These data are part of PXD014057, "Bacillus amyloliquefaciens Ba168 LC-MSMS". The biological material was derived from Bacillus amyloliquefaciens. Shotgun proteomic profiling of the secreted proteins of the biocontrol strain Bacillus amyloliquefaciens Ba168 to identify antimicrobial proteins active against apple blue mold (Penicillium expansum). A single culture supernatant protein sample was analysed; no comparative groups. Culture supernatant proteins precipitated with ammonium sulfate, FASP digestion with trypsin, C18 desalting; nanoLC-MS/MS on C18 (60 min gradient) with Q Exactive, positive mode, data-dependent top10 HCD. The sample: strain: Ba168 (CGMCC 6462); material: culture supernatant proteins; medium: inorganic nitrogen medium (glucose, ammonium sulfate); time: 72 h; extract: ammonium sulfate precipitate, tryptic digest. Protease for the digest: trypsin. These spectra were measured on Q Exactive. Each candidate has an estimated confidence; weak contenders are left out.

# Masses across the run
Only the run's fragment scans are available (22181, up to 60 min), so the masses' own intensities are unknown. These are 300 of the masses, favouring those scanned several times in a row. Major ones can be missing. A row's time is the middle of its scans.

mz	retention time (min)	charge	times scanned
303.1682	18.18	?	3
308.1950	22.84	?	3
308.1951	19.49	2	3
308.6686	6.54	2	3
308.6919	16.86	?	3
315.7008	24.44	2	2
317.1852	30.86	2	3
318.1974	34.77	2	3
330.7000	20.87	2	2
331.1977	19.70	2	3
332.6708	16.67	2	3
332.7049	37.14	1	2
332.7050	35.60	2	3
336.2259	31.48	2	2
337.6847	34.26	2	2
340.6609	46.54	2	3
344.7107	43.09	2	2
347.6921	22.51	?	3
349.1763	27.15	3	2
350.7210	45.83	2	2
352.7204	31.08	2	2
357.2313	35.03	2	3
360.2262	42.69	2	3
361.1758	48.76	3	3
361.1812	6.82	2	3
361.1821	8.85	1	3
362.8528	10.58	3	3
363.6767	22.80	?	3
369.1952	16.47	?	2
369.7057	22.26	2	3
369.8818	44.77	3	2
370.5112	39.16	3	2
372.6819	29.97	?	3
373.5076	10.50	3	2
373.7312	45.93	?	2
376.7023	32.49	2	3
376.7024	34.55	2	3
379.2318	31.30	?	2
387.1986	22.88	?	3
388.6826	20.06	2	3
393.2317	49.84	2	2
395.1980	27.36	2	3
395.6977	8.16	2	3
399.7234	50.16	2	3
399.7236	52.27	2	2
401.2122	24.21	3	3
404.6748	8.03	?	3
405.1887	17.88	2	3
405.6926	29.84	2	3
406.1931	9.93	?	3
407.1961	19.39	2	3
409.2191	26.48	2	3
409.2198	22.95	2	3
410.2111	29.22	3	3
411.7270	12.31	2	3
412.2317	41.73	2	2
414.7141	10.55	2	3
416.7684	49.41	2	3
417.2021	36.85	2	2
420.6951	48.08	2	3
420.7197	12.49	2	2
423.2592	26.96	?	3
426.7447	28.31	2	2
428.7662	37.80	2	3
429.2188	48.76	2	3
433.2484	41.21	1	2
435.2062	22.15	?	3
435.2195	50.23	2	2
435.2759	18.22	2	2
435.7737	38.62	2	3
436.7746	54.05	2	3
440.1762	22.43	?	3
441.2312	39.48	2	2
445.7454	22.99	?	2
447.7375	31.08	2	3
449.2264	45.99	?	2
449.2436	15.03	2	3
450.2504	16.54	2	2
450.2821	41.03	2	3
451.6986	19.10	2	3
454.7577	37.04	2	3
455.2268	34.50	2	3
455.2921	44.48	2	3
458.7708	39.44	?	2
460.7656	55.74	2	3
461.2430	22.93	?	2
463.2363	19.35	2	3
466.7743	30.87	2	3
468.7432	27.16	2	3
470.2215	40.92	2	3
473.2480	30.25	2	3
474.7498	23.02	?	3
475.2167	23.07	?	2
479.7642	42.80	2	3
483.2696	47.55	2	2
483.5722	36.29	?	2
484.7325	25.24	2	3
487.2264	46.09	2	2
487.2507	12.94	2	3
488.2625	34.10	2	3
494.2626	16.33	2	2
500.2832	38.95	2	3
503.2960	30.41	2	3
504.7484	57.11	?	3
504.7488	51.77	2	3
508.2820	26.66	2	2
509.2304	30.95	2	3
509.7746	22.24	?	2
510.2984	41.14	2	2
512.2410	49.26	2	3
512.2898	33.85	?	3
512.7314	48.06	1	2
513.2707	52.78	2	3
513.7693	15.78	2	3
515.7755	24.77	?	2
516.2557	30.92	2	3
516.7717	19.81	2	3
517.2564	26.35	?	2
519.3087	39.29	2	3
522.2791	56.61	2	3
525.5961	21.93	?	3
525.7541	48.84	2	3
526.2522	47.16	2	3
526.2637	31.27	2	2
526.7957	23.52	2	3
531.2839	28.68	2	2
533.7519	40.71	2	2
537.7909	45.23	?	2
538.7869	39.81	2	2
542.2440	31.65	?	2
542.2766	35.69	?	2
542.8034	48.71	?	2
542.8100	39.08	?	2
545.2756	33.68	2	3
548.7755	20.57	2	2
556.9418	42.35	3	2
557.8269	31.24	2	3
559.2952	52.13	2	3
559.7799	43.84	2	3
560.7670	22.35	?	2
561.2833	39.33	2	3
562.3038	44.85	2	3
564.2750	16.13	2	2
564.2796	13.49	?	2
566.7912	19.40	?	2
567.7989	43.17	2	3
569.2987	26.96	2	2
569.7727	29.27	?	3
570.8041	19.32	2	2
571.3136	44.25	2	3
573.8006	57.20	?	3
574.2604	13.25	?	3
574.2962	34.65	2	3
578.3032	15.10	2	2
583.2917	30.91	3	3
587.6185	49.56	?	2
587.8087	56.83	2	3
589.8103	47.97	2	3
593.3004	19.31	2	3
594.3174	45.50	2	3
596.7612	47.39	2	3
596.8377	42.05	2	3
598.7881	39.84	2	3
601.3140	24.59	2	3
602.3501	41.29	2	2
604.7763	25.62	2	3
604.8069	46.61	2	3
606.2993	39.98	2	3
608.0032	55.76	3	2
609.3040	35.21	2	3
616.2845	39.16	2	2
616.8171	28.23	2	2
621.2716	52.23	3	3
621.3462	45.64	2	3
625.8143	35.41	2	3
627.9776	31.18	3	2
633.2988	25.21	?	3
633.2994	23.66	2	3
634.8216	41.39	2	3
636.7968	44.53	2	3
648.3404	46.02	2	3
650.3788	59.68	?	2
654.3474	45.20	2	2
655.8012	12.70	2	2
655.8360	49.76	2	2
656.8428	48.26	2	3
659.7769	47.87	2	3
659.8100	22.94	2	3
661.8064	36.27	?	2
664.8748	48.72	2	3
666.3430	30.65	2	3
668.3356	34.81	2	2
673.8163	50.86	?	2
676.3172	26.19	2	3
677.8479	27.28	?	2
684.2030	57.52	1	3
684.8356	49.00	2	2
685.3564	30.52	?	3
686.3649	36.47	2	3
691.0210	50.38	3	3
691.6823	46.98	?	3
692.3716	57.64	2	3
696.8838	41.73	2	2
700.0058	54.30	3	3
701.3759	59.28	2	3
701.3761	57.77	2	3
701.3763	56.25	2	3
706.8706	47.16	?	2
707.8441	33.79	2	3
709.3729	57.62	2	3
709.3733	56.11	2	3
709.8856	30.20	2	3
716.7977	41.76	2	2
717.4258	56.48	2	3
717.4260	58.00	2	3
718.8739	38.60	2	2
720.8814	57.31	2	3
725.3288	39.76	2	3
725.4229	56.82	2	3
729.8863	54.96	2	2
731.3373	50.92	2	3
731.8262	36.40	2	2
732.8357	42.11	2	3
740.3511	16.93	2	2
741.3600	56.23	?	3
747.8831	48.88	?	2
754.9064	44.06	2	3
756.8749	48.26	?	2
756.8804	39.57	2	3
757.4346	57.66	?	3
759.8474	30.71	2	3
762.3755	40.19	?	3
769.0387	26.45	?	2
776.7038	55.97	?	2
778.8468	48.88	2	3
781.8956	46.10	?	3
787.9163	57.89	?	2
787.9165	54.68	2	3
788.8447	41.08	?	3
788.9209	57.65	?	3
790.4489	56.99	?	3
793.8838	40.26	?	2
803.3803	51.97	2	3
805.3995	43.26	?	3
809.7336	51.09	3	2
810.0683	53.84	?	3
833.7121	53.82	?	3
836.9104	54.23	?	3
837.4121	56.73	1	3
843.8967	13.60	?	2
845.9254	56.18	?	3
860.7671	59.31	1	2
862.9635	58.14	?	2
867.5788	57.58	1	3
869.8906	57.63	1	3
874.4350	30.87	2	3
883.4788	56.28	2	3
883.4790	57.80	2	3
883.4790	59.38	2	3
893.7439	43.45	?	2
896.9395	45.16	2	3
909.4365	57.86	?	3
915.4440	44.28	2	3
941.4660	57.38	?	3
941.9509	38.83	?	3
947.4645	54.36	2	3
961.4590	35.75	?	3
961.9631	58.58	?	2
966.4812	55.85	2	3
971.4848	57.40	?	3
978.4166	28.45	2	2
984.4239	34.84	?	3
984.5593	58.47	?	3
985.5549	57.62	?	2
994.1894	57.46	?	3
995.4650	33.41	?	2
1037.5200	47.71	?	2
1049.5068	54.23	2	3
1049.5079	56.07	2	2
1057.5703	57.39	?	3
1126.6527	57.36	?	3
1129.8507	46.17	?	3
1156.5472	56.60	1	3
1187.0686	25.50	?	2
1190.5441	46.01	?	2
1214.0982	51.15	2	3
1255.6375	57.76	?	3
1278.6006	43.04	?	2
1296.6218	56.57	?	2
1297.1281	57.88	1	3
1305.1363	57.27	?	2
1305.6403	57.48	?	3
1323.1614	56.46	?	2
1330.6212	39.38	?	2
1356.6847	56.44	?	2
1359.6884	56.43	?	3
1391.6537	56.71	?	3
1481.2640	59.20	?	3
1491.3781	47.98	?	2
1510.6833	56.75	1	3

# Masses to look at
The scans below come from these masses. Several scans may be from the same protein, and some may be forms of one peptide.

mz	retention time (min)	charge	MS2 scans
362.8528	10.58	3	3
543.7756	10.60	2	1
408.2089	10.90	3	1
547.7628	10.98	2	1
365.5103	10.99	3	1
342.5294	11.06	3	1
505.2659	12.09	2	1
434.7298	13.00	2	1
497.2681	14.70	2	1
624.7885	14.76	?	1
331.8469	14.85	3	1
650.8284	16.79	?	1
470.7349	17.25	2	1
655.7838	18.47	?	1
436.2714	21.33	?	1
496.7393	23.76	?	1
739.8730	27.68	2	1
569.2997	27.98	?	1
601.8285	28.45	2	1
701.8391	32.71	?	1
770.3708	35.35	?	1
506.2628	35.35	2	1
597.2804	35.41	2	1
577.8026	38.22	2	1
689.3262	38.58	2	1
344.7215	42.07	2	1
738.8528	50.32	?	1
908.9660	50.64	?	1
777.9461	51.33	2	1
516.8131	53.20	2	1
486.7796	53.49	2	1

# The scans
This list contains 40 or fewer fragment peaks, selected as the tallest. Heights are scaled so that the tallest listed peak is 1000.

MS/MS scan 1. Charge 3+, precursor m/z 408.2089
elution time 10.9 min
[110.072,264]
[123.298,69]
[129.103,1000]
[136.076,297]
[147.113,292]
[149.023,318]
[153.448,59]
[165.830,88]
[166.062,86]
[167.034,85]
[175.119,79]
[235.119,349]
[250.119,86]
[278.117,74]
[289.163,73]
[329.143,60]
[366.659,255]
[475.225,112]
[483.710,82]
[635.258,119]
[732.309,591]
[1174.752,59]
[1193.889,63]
Top candidate: KKPHPC(cam)GENR
P(correct): 0.99
From: DUF951 domain-containing protein (BKP66_05460, A0A0D7XQG3)
Peaks accounted for: b2(2+) at 129.10 | y6 at 732.31 | internal-PH at 235.12 | imm H at 110.07 | y6(2+) at 366.66 | y5 at 635.26 | y4 at 475.23 | y8(2+) at 483.71 | y1 at 175.12 | y2 at 289.16

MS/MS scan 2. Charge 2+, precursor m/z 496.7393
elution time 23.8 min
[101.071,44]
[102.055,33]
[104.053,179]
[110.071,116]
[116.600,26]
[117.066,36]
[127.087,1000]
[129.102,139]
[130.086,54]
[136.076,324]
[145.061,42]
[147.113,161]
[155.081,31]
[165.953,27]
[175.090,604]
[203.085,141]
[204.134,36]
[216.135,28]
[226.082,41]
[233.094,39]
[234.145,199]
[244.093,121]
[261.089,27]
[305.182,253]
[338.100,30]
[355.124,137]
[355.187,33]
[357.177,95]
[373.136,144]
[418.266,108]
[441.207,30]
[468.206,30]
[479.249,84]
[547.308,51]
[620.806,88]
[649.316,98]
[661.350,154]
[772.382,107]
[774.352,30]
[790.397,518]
Top candidate: AMENELASK
P(correct): 0.99
From: Rrf2 family transcriptional regulator (PV946_06420, A0AAP3YCW4)
Peaks accounted for: a2 at 175.09 | y7 at 790.40 | y3 at 305.18 | y2 at 234.15 | imm M at 104.05 | y1 at 147.11 | y6 at 661.35 | internal-ENE at 373.14 | b2 at 203.09 | y1-H2O at 129.10 | internal-ENE-H2O at 355.12 | internal-EN at 244.09 | y4 at 418.27 | y7-H2O at 772.38 | internal-NEL at 357.18 | y1-NH3 at 130.09 | y5 at 547.31 | internal-EN-H2O at 226.08 | internal-ME-CO at 233.09 | imm E at 102.06 | y2-H2O at 216.14 | internal-ME at 261.09

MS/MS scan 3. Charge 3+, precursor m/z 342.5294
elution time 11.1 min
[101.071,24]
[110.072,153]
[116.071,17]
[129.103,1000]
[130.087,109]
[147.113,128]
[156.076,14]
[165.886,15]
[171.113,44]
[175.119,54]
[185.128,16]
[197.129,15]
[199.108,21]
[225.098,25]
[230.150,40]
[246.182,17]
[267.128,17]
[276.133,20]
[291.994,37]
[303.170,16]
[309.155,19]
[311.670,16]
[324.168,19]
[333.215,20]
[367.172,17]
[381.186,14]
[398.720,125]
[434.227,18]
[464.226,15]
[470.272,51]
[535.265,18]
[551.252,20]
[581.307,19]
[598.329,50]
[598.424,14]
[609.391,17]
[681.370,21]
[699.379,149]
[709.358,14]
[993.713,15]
Top candidate: TKPTQHSVK
P(correct): 0.99
From: CTP synthase (pyrG, A0AAP4DIE9)
Peaks accounted for: y1-H2O at 129.10 | imm H at 110.07 | y6 at 699.38 | y1 at 147.11 | y7(2+) at 398.72 | y1-NH3 at 130.09 | y4 at 470.27 | y5 at 598.33 | b2 at 230.15 | imm Q at 101.07 | y6-H2O at 681.37 | y3 at 333.22 | internal-HSV at 324.17 | y5-NH3 at 581.31 | internal-TQH at 367.17 | y2 at 246.18 | internal-PTQH at 464.23

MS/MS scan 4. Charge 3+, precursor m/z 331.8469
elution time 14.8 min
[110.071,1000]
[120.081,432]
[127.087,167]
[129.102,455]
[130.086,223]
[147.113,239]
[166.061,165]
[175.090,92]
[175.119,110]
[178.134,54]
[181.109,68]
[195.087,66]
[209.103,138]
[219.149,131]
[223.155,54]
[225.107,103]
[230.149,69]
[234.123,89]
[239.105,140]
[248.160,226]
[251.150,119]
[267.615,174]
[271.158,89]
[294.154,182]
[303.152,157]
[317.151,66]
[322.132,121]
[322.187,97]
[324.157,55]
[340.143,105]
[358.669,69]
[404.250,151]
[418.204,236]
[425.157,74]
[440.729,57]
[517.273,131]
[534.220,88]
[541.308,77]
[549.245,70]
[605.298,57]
Top candidate: IHAMHGVTK
P(correct): 0.99
From: DUF3243 domain-containing protein (BKP66_18250, A0AAP7N531)
Peaks accounted for: imm H at 110.07 | y1-H2O at 129.10 | y1 at 147.11 | y2 at 248.16 | y1-NH3 at 130.09 | y8(3+) at 294.15 | y4 at 404.25 | b2 at 251.15 | internal-HAM at 340.14 | b3 at 322.19 | y5(2+) at 271.16 | y5 at 541.31 | y2-H2O at 230.15 | y8(2+) at 440.73 | b6(2+) at 324.16 | a2 at 223.16

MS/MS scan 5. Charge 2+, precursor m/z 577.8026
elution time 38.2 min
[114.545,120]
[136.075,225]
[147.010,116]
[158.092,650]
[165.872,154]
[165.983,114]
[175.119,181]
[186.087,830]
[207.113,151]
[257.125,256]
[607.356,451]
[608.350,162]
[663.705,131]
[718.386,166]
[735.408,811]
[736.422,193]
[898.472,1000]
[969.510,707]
Top candidate: NAAYQYAVVR
P(correct): 0.99
From: Glucose-6-phosphate isomerase (pgi, A0AAP3YHL0)
Peaks accounted for: y7 at 898.47 | b2 at 186.09 | y6 at 735.41 | y8 at 969.51 | a2 at 158.09 | y5 at 607.36 | b3 at 257.13 | imm Y at 136.08 | y1 at 175.12 | y6-NH3 at 718.39

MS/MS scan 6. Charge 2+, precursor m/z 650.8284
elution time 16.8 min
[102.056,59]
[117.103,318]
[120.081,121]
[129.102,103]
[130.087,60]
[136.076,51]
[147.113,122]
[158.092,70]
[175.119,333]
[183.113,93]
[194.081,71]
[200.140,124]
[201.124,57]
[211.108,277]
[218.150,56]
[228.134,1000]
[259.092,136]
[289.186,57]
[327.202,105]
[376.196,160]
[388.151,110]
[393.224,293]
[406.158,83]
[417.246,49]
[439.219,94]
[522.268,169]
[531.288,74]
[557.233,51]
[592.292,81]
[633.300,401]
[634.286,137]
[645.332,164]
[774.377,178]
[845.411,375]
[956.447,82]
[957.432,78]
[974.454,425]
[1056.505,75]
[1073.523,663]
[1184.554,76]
Top candidate: VQVEAENNQAAK
P(correct): 0.99
From: Teichoic acid ABC transporter ATP-binding protein (BKP66_07995, A0AAP7N8Z4)
Peaks accounted for: b2 at 228.13 | y10 at 1073.52 | y9 at 974.45 | y8 at 845.41 | b2-NH3 at 211.11 | y7 at 774.38 | y6 at 645.33 | a2 at 200.14 | y1 at 147.11 | b3 at 327.20 | y1-H2O at 129.10 | b4-NH3 at 439.22 | y9-H2O at 956.45 | y11-H2O(2+) at 592.29 | y9-NH3 at 957.43 | y11-NH3 at 1184.55 | y10-NH3 at 1056.51 | y5 at 531.29 | y1-NH3 at 130.09 | imm E at 102.06 | y2-NH3 at 201.12 | y3 at 289.19 | y2 at 218.15 | y4 at 417.25

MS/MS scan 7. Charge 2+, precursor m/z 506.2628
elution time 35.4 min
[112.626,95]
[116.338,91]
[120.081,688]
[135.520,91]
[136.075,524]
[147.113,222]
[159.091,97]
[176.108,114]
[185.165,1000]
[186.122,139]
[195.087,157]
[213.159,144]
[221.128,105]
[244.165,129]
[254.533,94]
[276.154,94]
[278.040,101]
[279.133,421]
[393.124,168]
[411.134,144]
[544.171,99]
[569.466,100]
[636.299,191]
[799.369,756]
Top candidate: LVYSC(cam)IEK
P(correct): 0.70
From: Argininosuccinate lyase (argH, A0A9Q3LF23), if the peptide is right
Peaks accounted for: a2 at 185.17 | y6 at 799.37 | imm Y at 136.08 | y1 at 147.11 | y5 at 636.30 | internal-YSC(cam)-H2O at 393.12 | internal-YSC(cam) at 411.13 | b2 at 213.16 | y2 at 276.15

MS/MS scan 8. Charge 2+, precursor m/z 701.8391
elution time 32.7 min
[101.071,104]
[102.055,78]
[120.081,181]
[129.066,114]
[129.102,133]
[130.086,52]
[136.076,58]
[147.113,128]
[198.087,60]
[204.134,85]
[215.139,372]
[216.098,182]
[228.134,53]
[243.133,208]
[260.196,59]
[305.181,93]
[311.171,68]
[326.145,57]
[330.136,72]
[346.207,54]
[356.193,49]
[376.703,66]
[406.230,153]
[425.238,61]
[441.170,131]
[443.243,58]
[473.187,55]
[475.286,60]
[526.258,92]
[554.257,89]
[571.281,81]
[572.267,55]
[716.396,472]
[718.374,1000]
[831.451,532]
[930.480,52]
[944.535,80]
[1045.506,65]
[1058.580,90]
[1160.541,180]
Top candidate: LEDDVDPNVTTGK
P(correct): 0.99
From: tRNA uridine(34) hydroxylase (trhO, A0AAP7N4T3)
Peaks accounted for: y7 at 716.40 | a2 at 215.14 | b2 at 243.13 | y11 at 1160.54 | y4 at 406.23 | y1-H2O at 129.10 | y1 at 147.11 | y3 at 305.18 | y2 at 204.13 | imm E at 102.06 | internal-PNV at 311.17 | y10 at 1045.51 | b4 at 473.19 | b5 at 572.27 | y9 at 930.48 | y1-NH3 at 130.09

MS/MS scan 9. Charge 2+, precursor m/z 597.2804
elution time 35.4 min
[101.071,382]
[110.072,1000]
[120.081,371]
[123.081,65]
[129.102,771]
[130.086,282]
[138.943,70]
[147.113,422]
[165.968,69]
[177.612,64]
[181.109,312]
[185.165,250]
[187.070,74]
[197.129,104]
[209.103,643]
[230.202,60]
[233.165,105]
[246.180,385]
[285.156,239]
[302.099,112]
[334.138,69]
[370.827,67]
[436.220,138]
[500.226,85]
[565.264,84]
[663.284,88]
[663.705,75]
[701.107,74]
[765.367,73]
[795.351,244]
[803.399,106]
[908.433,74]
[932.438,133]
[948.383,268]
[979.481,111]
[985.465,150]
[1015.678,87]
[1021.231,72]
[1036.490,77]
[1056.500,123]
Top candidate: HAGYAFDADVK
P(correct): 0.99
From: CTP synthase (pyrG, A0AAP4DIE9)
Peaks accounted for: imm H at 110.07 | y1-H2O at 129.10 | b2 at 209.10 | y1 at 147.11 | y2 at 246.18 | imm F at 120.08 | a2 at 181.11 | y1-NH3 at 130.09 | b9 at 948.38 | y9 at 985.47 | y10 at 1056.50 | internal-DAD at 302.10 | b5 at 500.23 | internal-DA at 187.07 | internal-AFD at 334.14

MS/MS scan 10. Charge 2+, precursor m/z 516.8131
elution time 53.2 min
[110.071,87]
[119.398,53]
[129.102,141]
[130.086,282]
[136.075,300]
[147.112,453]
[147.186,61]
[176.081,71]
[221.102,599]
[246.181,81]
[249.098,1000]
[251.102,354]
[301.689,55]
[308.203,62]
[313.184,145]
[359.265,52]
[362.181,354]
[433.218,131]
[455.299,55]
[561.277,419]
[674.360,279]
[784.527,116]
Top candidate: (pyro)-QHLAQLLVK
P(correct): 0.99
From: DUF3243 domain-containing protein (BKP66_18250, A0AAP7N531)
Peaks accounted for: b2 at 249.10 | a2 at 221.10 | y1 at 147.11 | b5 at 561.28 | b3 at 362.18 | y1-NH3 at 130.09 | b6 at 674.36 | internal-LAQ at 313.18 | y1-H2O at 129.10 | b4 at 433.22 | y7 at 784.53 | imm H at 110.07 | y2 at 246.18 | y3 at 359.27

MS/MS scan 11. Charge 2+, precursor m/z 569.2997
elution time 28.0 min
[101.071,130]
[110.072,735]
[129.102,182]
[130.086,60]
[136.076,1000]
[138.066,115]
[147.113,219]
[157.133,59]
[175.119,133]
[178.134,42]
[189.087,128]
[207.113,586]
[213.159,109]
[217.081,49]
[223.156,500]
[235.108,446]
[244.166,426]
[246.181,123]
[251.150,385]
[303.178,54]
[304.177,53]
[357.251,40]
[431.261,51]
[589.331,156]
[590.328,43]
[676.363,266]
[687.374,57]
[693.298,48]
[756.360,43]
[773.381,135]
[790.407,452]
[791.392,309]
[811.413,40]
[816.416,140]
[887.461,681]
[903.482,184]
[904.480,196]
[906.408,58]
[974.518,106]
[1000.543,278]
Top candidate: HLAEAIAEGAR
P(correct): 0.85
From: NAD(P)H-dependent oxidoreductase (PV946_11940, A0A9Q3LIM3)
Peaks accounted for: imm H at 110.07 | y9 at 887.46 | a2 at 223.16 | b2 at 251.15 | y10 at 1000.54 | y8 at 816.42 | y1 at 175.12 | y7 at 687.37 | y3 at 303.18 | b3-H2O at 304.18

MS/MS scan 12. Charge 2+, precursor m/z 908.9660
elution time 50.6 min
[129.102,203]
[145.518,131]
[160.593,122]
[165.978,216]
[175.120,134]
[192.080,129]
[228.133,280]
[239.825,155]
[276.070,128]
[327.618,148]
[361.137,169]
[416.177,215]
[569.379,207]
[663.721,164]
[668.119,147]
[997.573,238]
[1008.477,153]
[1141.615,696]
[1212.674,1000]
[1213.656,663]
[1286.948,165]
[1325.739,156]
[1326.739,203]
Top candidate: ASSDMIAGSVNTNPVVVR
P(correct): 0.90
From: Rrf2 family transcriptional regulator (PV946_06420, A0AAP3YCW4)
Peaks accounted for: y12 at 1212.67 | y11 at 1141.62 | y9 at 997.57 | y5 at 569.38 | y13 iso1 at 1326.74 | b4 at 361.14 | y13 at 1325.74 | y1 at 175.12

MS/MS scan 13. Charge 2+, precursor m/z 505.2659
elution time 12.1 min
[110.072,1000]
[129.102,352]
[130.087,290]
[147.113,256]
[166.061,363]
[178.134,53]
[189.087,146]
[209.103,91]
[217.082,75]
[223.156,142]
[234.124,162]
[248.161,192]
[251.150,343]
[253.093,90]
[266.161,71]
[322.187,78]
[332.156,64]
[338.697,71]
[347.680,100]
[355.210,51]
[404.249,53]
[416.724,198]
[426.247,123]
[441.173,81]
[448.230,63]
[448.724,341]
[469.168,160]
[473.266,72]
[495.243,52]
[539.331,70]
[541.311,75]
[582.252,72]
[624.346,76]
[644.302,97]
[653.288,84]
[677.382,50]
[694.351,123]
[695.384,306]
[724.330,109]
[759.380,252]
Relative to scan 4, the neutral mass is about 16.00 Da heavier. Recurring here: scan 4's b2, b3, y1, y2, y4 and y5. Shifted by that mass, divided by the ion's charge: that scan's b6(2+) to 332.16, y8(2+) to 448.72.
Top candidate: IHAM(ox)HGVTK
P(correct): 0.99
From: DUF3243 domain-containing protein (BKP66_18250, A0AAP7N531)
Peaks accounted for: imm H at 110.07 | y1-H2O at 129.10 | b2 at 251.15 | y8(2+) at 448.72 | y7-CH4SO at 695.38 | y1-NH3 at 130.09 | y1 at 147.11 | y7 at 759.38 | y8-CH4SO(2+) at 416.72 | y2 at 248.16 | a2 at 223.16 | internal-HA at 209.10 | b3 at 322.19 | y6-CH4SO at 624.35 | y5 at 541.31 | precursor-CH4SO(2+) at 473.27 | b6(2+) at 332.16 | y4 at 404.25

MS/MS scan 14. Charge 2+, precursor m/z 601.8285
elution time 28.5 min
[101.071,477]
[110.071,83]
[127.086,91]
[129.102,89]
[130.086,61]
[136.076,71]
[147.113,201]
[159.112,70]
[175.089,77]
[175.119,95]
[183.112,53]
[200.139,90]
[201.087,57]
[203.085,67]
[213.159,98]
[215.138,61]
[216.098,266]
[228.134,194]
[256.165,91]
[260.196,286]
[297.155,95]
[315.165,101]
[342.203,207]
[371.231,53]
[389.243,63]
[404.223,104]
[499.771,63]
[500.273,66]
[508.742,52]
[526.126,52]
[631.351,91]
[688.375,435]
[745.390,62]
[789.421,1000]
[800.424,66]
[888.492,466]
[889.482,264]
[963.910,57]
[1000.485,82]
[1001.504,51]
Top candidate: VSQVTGNLTAGR
P(correct): 0.98
From: NAD(P)H-dependent oxidoreductase (PV946_11940, A0A9Q3LIM3)
Peaks accounted for: y8 at 789.42 | imm Q at 101.07 | y9 at 888.49 | y7 at 688.38 | internal-SQ at 216.10 | internal-QV at 228.13 | y4 at 404.22 | b3 at 315.17 | b3-H2O at 297.16 | y1 at 175.12 | y6 at 631.35 | internal-QV-CO at 200.14 | a2 at 159.11 | y10-H2O(2+) iso1 at 500.27 | y10-H2O(2+) at 499.77 | internal-LT at 215.14

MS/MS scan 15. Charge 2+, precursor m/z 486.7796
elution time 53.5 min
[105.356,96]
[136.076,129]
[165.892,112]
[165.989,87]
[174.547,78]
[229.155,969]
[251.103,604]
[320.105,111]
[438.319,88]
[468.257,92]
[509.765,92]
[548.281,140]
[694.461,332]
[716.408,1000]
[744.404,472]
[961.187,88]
Top candidate: DYLRPVPL
P(correct): 0.75
From: ATP synthase subunit a (atpB, A0AAP3YCZ5), if the peptide is right
Peaks accounted for: a6 at 716.41 | y2 at 229.16 | a2 at 251.10 | b6 at 744.40 | y6 at 694.46 | b4 at 548.28 | imm Y at 136.08

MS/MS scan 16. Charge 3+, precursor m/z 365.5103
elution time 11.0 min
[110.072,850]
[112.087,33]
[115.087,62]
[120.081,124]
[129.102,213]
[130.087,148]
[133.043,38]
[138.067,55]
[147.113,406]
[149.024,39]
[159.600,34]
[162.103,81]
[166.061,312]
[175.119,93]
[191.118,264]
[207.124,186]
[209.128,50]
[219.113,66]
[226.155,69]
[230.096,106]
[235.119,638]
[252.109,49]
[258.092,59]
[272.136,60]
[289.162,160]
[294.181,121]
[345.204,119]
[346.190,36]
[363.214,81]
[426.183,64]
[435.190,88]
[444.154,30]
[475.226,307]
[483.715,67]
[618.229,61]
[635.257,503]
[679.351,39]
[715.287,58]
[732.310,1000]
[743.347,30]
Compared with scan 1, this peptide measures about 128.10 Da lighter. Recurring here: scan 1's y1, y2, y4, y5, y6 and y8(2+).
Top candidate: KPHPC(cam)GENR
P(correct): 0.99
From: DUF951 domain-containing protein (BKP66_05460, A0A0D7XQG3)
Peaks accounted for: y6 at 732.31 | imm H at 110.07 | internal-PH at 235.12 | y5 at 635.26 | y4 at 475.23 | internal-PH-CO at 207.12 | y2 at 289.16 | b3-H2O at 345.20 | internal-PC(cam)-CO at 230.10 | y1 at 175.12 | y7(2+) at 435.19 | b3 at 363.21 | b2 at 226.16 | y8(2+) at 483.72 | y7-H2O(2+) at 426.18 | y5-NH3 at 618.23 | y2-NH3 at 272.14 | internal-PC(cam) at 258.09 | y6-NH3 at 715.29 | b2-NH3 at 209.13 | imm C(cam) at 133.04 | b3-NH3 at 346.19 | imm R-NH3 at 112.09 | internal-PC(cam)GE at 444.15

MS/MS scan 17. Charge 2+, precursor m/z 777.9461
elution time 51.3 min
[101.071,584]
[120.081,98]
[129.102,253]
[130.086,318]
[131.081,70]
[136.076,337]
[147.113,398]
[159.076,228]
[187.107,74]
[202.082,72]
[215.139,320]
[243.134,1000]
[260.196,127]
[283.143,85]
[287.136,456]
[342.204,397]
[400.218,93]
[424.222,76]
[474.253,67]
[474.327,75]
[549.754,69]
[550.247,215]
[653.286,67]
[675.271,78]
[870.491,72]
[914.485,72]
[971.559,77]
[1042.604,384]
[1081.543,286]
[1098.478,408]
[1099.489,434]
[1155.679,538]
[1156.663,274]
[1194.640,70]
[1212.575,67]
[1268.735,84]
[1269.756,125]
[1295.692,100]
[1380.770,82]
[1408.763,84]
Top candidate: SAQILAERPDLTIK
P(correct): 0.99
From: Porphobilinogen deaminase (hemC, A0AAP7N594)
Peaks accounted for: imm Q at 101.07 | y10 at 1155.68 | b3 at 287.14 | y1 at 147.11 | y9 at 1042.60 | y1-NH3 at 130.09 | b10 at 1081.54 | y1-H2O at 129.10 | b2 at 159.08 | y2 at 260.20 | b12 at 1295.69 | b4 at 400.22 | b13 at 1408.76 | y11 at 1268.74 | y8 at 971.56 | y4 at 474.33 | a2 at 131.08 | b11 at 1194.64

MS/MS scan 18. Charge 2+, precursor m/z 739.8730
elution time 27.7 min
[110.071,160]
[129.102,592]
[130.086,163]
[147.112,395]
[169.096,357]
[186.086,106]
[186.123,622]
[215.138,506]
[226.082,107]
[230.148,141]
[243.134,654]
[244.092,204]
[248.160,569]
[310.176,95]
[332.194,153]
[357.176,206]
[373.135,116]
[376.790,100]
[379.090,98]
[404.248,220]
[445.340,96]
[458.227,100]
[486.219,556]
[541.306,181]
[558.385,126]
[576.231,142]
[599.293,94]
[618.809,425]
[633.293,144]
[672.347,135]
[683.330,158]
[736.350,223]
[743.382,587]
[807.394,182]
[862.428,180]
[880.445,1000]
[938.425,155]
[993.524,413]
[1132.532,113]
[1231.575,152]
Compared with scan 4, this peptide measures about 485.21 Da heavier. Recurring here: scan 4's y1, y2, y4 and y5. Moved by the same mass, divided by the ion's charge: scan 4's b2 to 736.35 (b6 here), b3 to 807.39 (b7 here), y8(2+) to 683.33 (y12(2+) here).
Top candidate: IENEIHAMHGVTK
P(correct): 0.99
From: DUF3243 domain-containing protein (BKP66_18250, A0AAP7N531)
Peaks accounted for: y8 at 880.45 | b2 at 243.13 | y1-H2O at 129.10 | y7 at 743.38 | y2 at 248.16 | b4 at 486.22 | a2 at 215.14 | y11(2+) at 618.81 | y9 at 993.52 | y1 at 147.11 | b6 at 736.35 | y4 at 404.25 | b3 at 357.18 | internal-EN at 244.09 | b7 at 807.39 | y5 at 541.31 | y8-H2O at 862.43 | y1-NH3 at 130.09 | imm H at 110.07 | y12(2+) at 683.33 | b8 at 938.43 | b11 at 1231.58 | y2-H2O at 230.15 | y6 at 672.35 | internal-ENE at 373.14 | b10 at 1132.53 | internal-EN-H2O at 226.08 | b5 at 599.29

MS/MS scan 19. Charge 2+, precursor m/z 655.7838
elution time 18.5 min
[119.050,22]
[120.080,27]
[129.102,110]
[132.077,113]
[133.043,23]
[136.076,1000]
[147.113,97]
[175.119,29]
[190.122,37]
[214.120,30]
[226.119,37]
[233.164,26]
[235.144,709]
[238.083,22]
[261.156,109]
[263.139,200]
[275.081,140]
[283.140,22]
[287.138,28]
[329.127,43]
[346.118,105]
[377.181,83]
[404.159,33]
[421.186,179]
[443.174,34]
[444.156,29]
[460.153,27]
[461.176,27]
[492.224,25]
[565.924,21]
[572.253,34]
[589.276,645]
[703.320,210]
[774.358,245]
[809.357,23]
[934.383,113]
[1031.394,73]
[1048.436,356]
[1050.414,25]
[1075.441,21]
Top candidate: YVNC(cam)ANPAC(cam)NK
P(correct): 0.99
From: tRNA uridine(34) hydroxylase (trhO, A0AAP7N4T3)
Peaks accounted for: imm Y at 136.08 | a2 at 235.14 | y5 at 589.28 | y9 at 1048.44 | y7 at 774.36 | y6 at 703.32 | b2 at 263.14 | y3 at 421.19 | internal-NC(cam) at 275.08 | y8 at 934.38 | y1-H2O at 129.10 | y2 at 261.16 | internal-NC(cam)A at 346.12 | y1 at 147.11 | b3 at 377.18 | internal-PAC(cam) at 329.13 | y5-NH3 at 572.25 | internal-C(cam)ANP at 443.17 | y3-NH3 at 404.16 | internal-VN at 214.12 | y4 at 492.22 | b9 at 1050.41 | imm C(cam) at 133.04 | internal-ANP at 283.14

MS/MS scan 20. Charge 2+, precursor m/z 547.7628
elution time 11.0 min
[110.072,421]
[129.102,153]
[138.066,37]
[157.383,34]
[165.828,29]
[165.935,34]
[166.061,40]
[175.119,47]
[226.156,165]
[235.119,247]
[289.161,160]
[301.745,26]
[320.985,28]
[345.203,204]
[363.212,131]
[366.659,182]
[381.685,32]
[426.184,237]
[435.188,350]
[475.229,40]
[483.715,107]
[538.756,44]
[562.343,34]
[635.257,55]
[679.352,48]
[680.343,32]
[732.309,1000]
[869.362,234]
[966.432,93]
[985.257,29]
The same neutral mass as scan 16, in a different charge state and at about the same time. The peaks in common include that scan's b3, y1, y2, y4, y5, y6, y7(2+) and y8(2+).
Top candidate: KPHPC(cam)GENR
P(correct): 0.99
From: DUF951 domain-containing protein (BKP66_05460, A0A0D7XQG3)
Peaks accounted for: y6 at 732.31 | imm H at 110.07 | y7(2+) at 435.19 | internal-PH at 235.12 | y7-H2O(2+) at 426.18 | y7 at 869.36 | b3-H2O at 345.20 | y6(2+) at 366.66 | b2 at 226.16 | y2 at 289.16 | b3 at 363.21 | y8(2+) at 483.72 | y8 at 966.43 | y5 at 635.26 | y1 at 175.12 | precursor-H2O(2+) at 538.76 | y4 at 475.23

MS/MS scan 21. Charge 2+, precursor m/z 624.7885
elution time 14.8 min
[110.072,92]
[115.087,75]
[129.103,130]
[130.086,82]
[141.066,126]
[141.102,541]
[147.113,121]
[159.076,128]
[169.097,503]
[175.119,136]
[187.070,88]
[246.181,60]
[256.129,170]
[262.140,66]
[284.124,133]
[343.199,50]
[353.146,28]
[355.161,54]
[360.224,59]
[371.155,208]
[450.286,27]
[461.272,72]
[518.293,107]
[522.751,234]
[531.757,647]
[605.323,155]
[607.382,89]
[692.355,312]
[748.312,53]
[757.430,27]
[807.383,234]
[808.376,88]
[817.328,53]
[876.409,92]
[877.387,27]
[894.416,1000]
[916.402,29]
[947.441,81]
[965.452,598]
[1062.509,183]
Top candidate: ADPASDSSGTNVK
P(correct): 0.99
From: Zinc ribbon domain-containing protein (BKP66_08850, A0AAP7TBZ1)
Peaks accounted for: y9 at 894.42 | y11(2+) at 531.76 | y10 at 965.45 | internal-PA-CO at 141.10 | internal-PA at 169.10 | y7 at 692.36 | y11-H2O(2+) at 522.75 | y8 at 807.38 | internal-DPAS at 371.16 | y11 at 1062.51 | a3 at 256.13 | y6 at 605.32 | b3 at 284.12 | y1-H2O at 129.10 | a2 at 159.08 | y1 at 147.11 | y5 at 518.29 | y9-H2O at 876.41 | b2 at 187.07 | y1-NH3 at 130.09 | y10-H2O at 947.44 | y4 at 461.27 | y2 at 246.18 | y3 at 360.22 | b4 at 355.16 | y3-NH3 at 343.20 | y9-NH3 at 877.39

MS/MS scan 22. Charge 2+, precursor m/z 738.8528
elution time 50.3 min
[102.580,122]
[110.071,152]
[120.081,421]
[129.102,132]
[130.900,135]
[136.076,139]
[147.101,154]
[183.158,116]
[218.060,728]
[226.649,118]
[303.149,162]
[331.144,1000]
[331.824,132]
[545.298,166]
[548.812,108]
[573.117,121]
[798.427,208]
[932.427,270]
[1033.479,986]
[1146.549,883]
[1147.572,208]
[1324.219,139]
Top candidate: C(cam)GILTEEEEGAIR
P(correct): 0.90
From: Argininosuccinate lyase (argH, A0A9Q3LF23)
Peaks accounted for: b3 at 331.14 | y9 at 1033.48 | y10 at 1146.55 | b2 at 218.06 | y8 at 932.43 | y5 at 545.30 | a3 at 303.15

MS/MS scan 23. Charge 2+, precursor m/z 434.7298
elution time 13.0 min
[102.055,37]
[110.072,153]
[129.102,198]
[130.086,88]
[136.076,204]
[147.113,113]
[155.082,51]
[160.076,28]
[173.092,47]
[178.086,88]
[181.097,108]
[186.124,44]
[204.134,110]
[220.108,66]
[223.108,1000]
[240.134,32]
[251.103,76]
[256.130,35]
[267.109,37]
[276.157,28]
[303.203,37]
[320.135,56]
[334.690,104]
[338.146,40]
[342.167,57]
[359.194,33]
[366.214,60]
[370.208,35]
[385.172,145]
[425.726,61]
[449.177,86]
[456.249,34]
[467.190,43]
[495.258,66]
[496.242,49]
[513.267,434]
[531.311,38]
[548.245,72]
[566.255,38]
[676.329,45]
Top candidate: EAHEVVGK
P(correct): 0.99
From: Argininosuccinate lyase (argH, A0A9Q3LF23)
Peaks accounted for: y1-H2O at 129.10 | imm H at 110.07 | y1 at 147.11 | y2 at 204.13 | y6(2+) at 334.69 | y1-NH3 at 130.09 | b4-H2O at 449.18 | b5-H2O at 548.25 | precursor-H2O(2+) at 425.73 | b3-H2O at 320.14 | a2 at 173.09 | y2-H2O at 186.12 | b4 at 467.19 | b3 at 338.15 | y5 at 531.31 | b5 at 566.26 | y3 at 303.20 | a1 at 102.06 | y7(2+) at 370.21

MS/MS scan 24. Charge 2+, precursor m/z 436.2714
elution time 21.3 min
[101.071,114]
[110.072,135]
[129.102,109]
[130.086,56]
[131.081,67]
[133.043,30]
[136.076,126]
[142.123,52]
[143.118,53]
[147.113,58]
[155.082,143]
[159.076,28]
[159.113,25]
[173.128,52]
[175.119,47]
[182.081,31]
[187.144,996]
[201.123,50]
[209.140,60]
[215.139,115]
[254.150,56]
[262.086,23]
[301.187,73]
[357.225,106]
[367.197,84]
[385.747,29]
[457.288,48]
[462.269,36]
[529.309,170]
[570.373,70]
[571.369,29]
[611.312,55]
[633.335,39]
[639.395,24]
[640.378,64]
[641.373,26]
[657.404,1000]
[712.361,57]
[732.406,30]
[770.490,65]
Top candidate: TLSIRPGK
P(correct): 0.99
From: ATP synthase subunit a (atpB, A0AAP3YCZ5)
Peaks accounted for: y6 at 657.40 | a2 at 187.14 | internal-PG at 155.08 | b2 at 215.14 | y1-H2O at 129.10 | internal-SIR at 357.23 | y3 at 301.19 | y5 at 570.37 | y7 at 770.49 | y6-NH3 at 640.38 | y1 at 147.11 | y1-NH3 at 130.09 | internal-LS-CO at 173.13 | internal-LS at 201.12 | y4 at 457.29 | y7(2+) at 385.75 | y6-H2O at 639.40

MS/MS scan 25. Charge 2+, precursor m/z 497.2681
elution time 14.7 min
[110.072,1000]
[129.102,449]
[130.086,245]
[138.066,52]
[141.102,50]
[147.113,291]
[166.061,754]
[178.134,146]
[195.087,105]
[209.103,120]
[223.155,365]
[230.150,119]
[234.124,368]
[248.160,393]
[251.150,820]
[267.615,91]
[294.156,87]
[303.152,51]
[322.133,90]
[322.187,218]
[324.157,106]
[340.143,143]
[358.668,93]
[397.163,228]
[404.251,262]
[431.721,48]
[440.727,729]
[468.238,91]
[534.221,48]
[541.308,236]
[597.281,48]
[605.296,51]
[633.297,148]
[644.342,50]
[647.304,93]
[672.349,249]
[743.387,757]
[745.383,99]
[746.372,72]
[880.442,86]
Same neutral mass as scan 4, in a different charge state and at about the same time. The peaks in common include scan 4's b2, b3, b6(2+), y1, y2, y4, y5 and y8(2+).
Top candidate: IHAMHGVTK
P(correct): 0.99
From: DUF3243 domain-containing protein (BKP66_18250, A0AAP7N531)
Peaks accounted for: imm H at 110.07 | b2 at 251.15 | y7 at 743.39 | y8(2+) at 440.73 | y1-H2O at 129.10 | y2 at 248.16 | a2 at 223.16 | y1 at 147.11 | y4 at 404.25 | y6 at 672.35 | y1-NH3 at 130.09 | y5 at 541.31 | internal-AMHG at 397.16 | b3 at 322.19 | internal-HAM at 340.14 | internal-HA at 209.10 | y2-H2O at 230.15 | b6(2+) at 324.16 | internal-HG at 195.09 | b6 at 647.30 | internal-HGV at 294.16 | y8 at 880.44 | b7 at 746.37 | y8-H2O(2+) at 431.72

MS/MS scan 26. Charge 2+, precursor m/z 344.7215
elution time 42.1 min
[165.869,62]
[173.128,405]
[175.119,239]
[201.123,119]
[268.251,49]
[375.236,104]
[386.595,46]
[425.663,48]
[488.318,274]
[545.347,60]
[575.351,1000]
Top candidate: LSKVGGK
P(correct): 0.55
From: Porphobilinogen deaminase (hemC, A0AAP7N594), if the peptide is right
Peaks accounted for: y6 at 575.35 | a2 at 173.13 | y5 at 488.32 | b2 at 201.12

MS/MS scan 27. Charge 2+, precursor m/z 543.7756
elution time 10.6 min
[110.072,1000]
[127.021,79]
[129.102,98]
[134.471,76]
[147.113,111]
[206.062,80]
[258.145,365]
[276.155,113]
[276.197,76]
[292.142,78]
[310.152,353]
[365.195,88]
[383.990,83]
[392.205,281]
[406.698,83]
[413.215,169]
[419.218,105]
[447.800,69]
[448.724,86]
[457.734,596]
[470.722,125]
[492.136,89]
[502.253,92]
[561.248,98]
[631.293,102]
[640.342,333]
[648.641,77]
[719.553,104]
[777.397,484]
Top candidate: TAHHNIHEK
P(correct): 0.99
From: Glucose-6-phosphate isomerase (pgi, A0AAP3YHL0)
Peaks accounted for: imm H at 110.07 | y7(2+) at 457.73 | y6 at 777.40 | y2-H2O at 258.15 | b3 at 310.15 | y5 at 640.34 | y3 at 413.22 | b8(2+) at 470.72 | y2 at 276.16 | y1 at 147.11 | b5 at 561.25 | y1-H2O at 129.10 | internal-HHNI at 502.25 | internal-HNI at 365.20 | y7-H2O(2+) at 448.72 | b3-H2O at 292.14

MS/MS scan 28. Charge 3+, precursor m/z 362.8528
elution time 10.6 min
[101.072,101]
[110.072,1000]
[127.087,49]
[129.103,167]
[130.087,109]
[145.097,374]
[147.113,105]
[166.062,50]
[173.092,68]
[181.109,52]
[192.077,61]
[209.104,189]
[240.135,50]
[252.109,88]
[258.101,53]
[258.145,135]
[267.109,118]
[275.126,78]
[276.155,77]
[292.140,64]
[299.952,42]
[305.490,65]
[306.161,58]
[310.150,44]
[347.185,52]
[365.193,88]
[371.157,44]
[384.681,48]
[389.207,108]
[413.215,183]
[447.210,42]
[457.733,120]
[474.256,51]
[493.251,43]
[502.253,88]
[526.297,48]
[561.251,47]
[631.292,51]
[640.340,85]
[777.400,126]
The same neutral mass as scan 27, in a different charge state and at about the same time. The peaks in common include scan 27's b3, b5, y1, y2, y3, y5, y6 and y7(2+).
Top candidate: TAHHNIHEK
P(correct): 0.99
From: Glucose-6-phosphate isomerase (pgi, A0AAP3YHL0)
Peaks accounted for: imm H at 110.07 | a2 at 145.10 | internal-AH at 209.10 | y3 at 413.22 | y1-H2O at 129.10 | y2-H2O at 258.15 | y6 at 777.40 | y7(2+) at 457.73 | internal-HE at 267.11 | y1-NH3 at 130.09 | y6(2+) at 389.21 | y1 at 147.11 | internal-HN at 252.11 | internal-HNI at 365.19 | internal-HHNI at 502.25 | y5 at 640.34 | internal-HH at 275.13 | y2 at 276.16 | b2 at 173.09 | y7(3+) at 305.49 | b3-H2O at 292.14 | internal-AH-CO at 181.11 | y4 at 526.30 | b5 at 561.25 | b3 at 310.15 | y8(2+) at 493.25 | b4 at 447.21

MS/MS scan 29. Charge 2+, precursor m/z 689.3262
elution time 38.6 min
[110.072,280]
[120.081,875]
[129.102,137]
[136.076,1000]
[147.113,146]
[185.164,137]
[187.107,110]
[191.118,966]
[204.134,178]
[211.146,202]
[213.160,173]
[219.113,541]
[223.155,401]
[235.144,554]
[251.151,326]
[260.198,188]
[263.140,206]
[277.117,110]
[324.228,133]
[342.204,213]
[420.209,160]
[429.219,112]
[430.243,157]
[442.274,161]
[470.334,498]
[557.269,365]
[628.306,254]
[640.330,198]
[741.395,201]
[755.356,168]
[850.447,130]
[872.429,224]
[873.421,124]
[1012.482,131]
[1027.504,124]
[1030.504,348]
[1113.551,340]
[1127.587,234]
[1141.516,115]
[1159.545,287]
Top candidate: AFEGTMLAHTDGK
P(correct): 0.99
From: Glucose-6-phosphate isomerase (pgi, A0AAP3YHL0)
Peaks accounted for: a2 at 191.12 | imm F at 120.08 | b2 at 219.11 | y5 at 557.27 | y10 at 1030.50 | y11 at 1159.55 | imm H at 110.07 | y6 at 628.31 | y8 at 872.43 | y7 at 741.40 | y2 at 204.13 | y4 at 420.21 | y1 at 147.11 | y1-H2O at 129.10 | y10-H2O at 1012.48 | y2-NH3 at 187.11 | internal-FE at 277.12

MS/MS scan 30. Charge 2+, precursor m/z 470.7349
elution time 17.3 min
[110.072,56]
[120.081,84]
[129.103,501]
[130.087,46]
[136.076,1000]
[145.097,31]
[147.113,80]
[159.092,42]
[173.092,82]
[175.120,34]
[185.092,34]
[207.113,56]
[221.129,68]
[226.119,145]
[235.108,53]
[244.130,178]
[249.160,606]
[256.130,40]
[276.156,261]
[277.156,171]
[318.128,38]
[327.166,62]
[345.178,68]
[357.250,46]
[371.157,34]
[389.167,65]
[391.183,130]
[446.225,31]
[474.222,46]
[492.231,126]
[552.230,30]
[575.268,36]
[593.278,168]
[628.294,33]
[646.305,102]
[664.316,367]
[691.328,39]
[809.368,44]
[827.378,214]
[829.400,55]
Top candidate: IYATTDKE
P(correct): 0.99
From: Glucose-6-phosphate isomerase (pgi, A0AAP3YHL0)
Peaks accounted for: imm Y at 136.08 | a2 at 249.16 | y6 at 664.32 | y2 at 276.16 | y7 at 827.38 | internal-DK at 244.13 | b2 at 277.16 | y5 at 593.28 | y3 at 391.18 | y4 at 492.23 | y6-H2O at 646.31 | internal-AT at 173.09 | internal-TDK at 345.18 | internal-ATTD at 389.17 | internal-TDK-H2O at 327.17 | internal-YA-CO at 207.11 | internal-YA at 235.11 | y4-H2O at 474.22 | y7-H2O at 809.37 | internal-TTD at 318.13 | y5-H2O at 575.27 | internal-AT-CO at 145.10 | internal-TTDK at 446.23

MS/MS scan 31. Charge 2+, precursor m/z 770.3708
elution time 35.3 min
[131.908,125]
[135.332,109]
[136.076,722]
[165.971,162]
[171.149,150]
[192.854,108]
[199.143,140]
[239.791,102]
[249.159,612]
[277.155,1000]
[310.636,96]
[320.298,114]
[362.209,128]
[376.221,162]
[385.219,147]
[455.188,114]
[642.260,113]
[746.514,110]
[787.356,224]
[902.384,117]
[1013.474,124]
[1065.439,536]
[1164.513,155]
Top candidate: IYVVYDSEGEHTK
P(correct): 0.99
From: NAD(P)H-dependent oxidoreductase (PV946_11940, A0A9Q3LIM3)
Peaks accounted for: b2 at 277.16 | imm Y at 136.08 | a2 at 249.16 | y9 at 1065.44 | y7 at 787.36 | b3 at 376.22 | y10 at 1164.51 | internal-VV-CO at 171.15 | y3 at 385.22 | internal-VV at 199.14 | internal-YVV at 362.21 | y8 at 902.38

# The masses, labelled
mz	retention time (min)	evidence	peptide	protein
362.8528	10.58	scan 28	TAHHNIHEK	pgi
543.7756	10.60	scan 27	TAHHNIHEK	pgi
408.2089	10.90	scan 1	KKPHPC(cam)GENR	DUF951 domain-containing protein (A0A0D7XQG3)
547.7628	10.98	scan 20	KPHPC(cam)GENR	DUF951 domain-containing protein (A0A0D7XQG3)
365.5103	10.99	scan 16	KPHPC(cam)GENR	DUF951 domain-containing protein (A0A0D7XQG3)
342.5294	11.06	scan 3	TKPTQHSVK	pyrG
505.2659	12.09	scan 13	IHAM(ox)HGVTK	DUF3243 domain-containing protein (A0AAP7N531)
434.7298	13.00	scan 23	EAHEVVGK	argH
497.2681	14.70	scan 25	IHAMHGVTK	DUF3243 domain-containing protein (A0AAP7N531)
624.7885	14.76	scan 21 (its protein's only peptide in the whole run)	ADPASDSSGTNVK	Zinc ribbon domain-containing protein (A0AAP7TBZ1) (rests on one peptide)
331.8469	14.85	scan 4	IHAMHGVTK	DUF3243 domain-containing protein (A0AAP7N531)
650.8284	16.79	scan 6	VQVEAENNQAAK	Teichoic acid ABC transporter ATP-binding protein (A0AAP7N8Z4)
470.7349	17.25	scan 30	IYATTDKE	pgi
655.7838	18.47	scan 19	YVNC(cam)ANPAC(cam)NK	trhO
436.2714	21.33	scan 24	TLSIRPGK	atpB
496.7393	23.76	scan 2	AMENELASK	Rrf2 family transcriptional regulator (A0AAP3YCW4)
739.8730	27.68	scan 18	IENEIHAMHGVTK	DUF3243 domain-containing protein (A0AAP7N531)
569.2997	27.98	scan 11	HLAEAIAEGAR	NAD(P)H-dependent oxidoreductase (A0A9Q3LIM3)
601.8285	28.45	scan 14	VSQVTGNLTAGR	NAD(P)H-dependent oxidoreductase (A0A9Q3LIM3)
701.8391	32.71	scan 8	LEDDVDPNVTTGK	trhO
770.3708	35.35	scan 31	IYVVYDSEGEHTK	NAD(P)H-dependent oxidoreductase (A0A9Q3LIM3)
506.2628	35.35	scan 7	LVYSC(cam)IEK (uncertain)	argH, if the peptide is right
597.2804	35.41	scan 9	HAGYAFDADVK	pyrG
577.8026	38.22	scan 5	NAAYQYAVVR	pgi
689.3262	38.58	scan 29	AFEGTMLAHTDGK	pgi
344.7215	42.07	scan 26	LSKVGGK (uncertain)	hemC, if the peptide is right
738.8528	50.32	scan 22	C(cam)GILTEEEEGAIR	argH
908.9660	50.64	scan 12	ASSDMIAGSVNTNPVVVR	Rrf2 family transcriptional regulator (A0AAP3YCW4)
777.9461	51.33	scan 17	SAQILAERPDLTIK	hemC
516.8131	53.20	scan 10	(pyro)-QHLAQLLVK	DUF3243 domain-containing protein (A0AAP7N531)
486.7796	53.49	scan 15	DYLRPVPL (uncertain)	atpB, if the peptide is right

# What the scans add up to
- Scans 1, 16 and 20: 2 peptides of DUF951 domain-containing protein (BKP66_05460, A0A0D7XQG3). These scans cover residues 15-24 of its 68 residues.
- Scans 2 and 12: 2 peptides of Rrf2 family transcriptional regulator (PV946_06420, A0AAP3YCW4). These scans cover residues 22-39 and 115-123 of its 134 residues.
- Scans 3 and 9: 2 peptides of CTP synthase (pyrG, A0AAP4DIE9). These scans cover residues 189-197 and 315-325 of its 535 residues.
- Scans 4, 10, 13, 18 and 25: 3 peptides of DUF3243 domain-containing protein (BKP66_18250, A0AAP7N531). These scans cover residues 10-22 and 91-99 of its 103 residues.
- Scans 5, 27, 28, 29 and 30: 4 peptides of Glucose-6-phosphate isomerase (pgi, A0AAP3YHL0). These scans cover residues 29-37, 175-182, 248-257 and 365-377 of its 450 residues.
- Scans 8 and 19: 2 peptides of tRNA uridine(34) hydroxylase (trhO, A0AAP7N4T3). These scans cover residues 101-113 and 257-267 of its 322 residues.
- Scans 11, 14 and 31: 3 peptides of NAD(P)H-dependent oxidoreductase (PV946_11940, A0A9Q3LIM3). These scans cover residues 3-26 and 165-176 of its 177 residues.
- Scans 22 and 23: 2 peptides of Argininosuccinate lyase (argH, A0A9Q3LF23). These scans cover residues 48-60 and 383-390 of its 458 residues. Scan 7 may belong here too.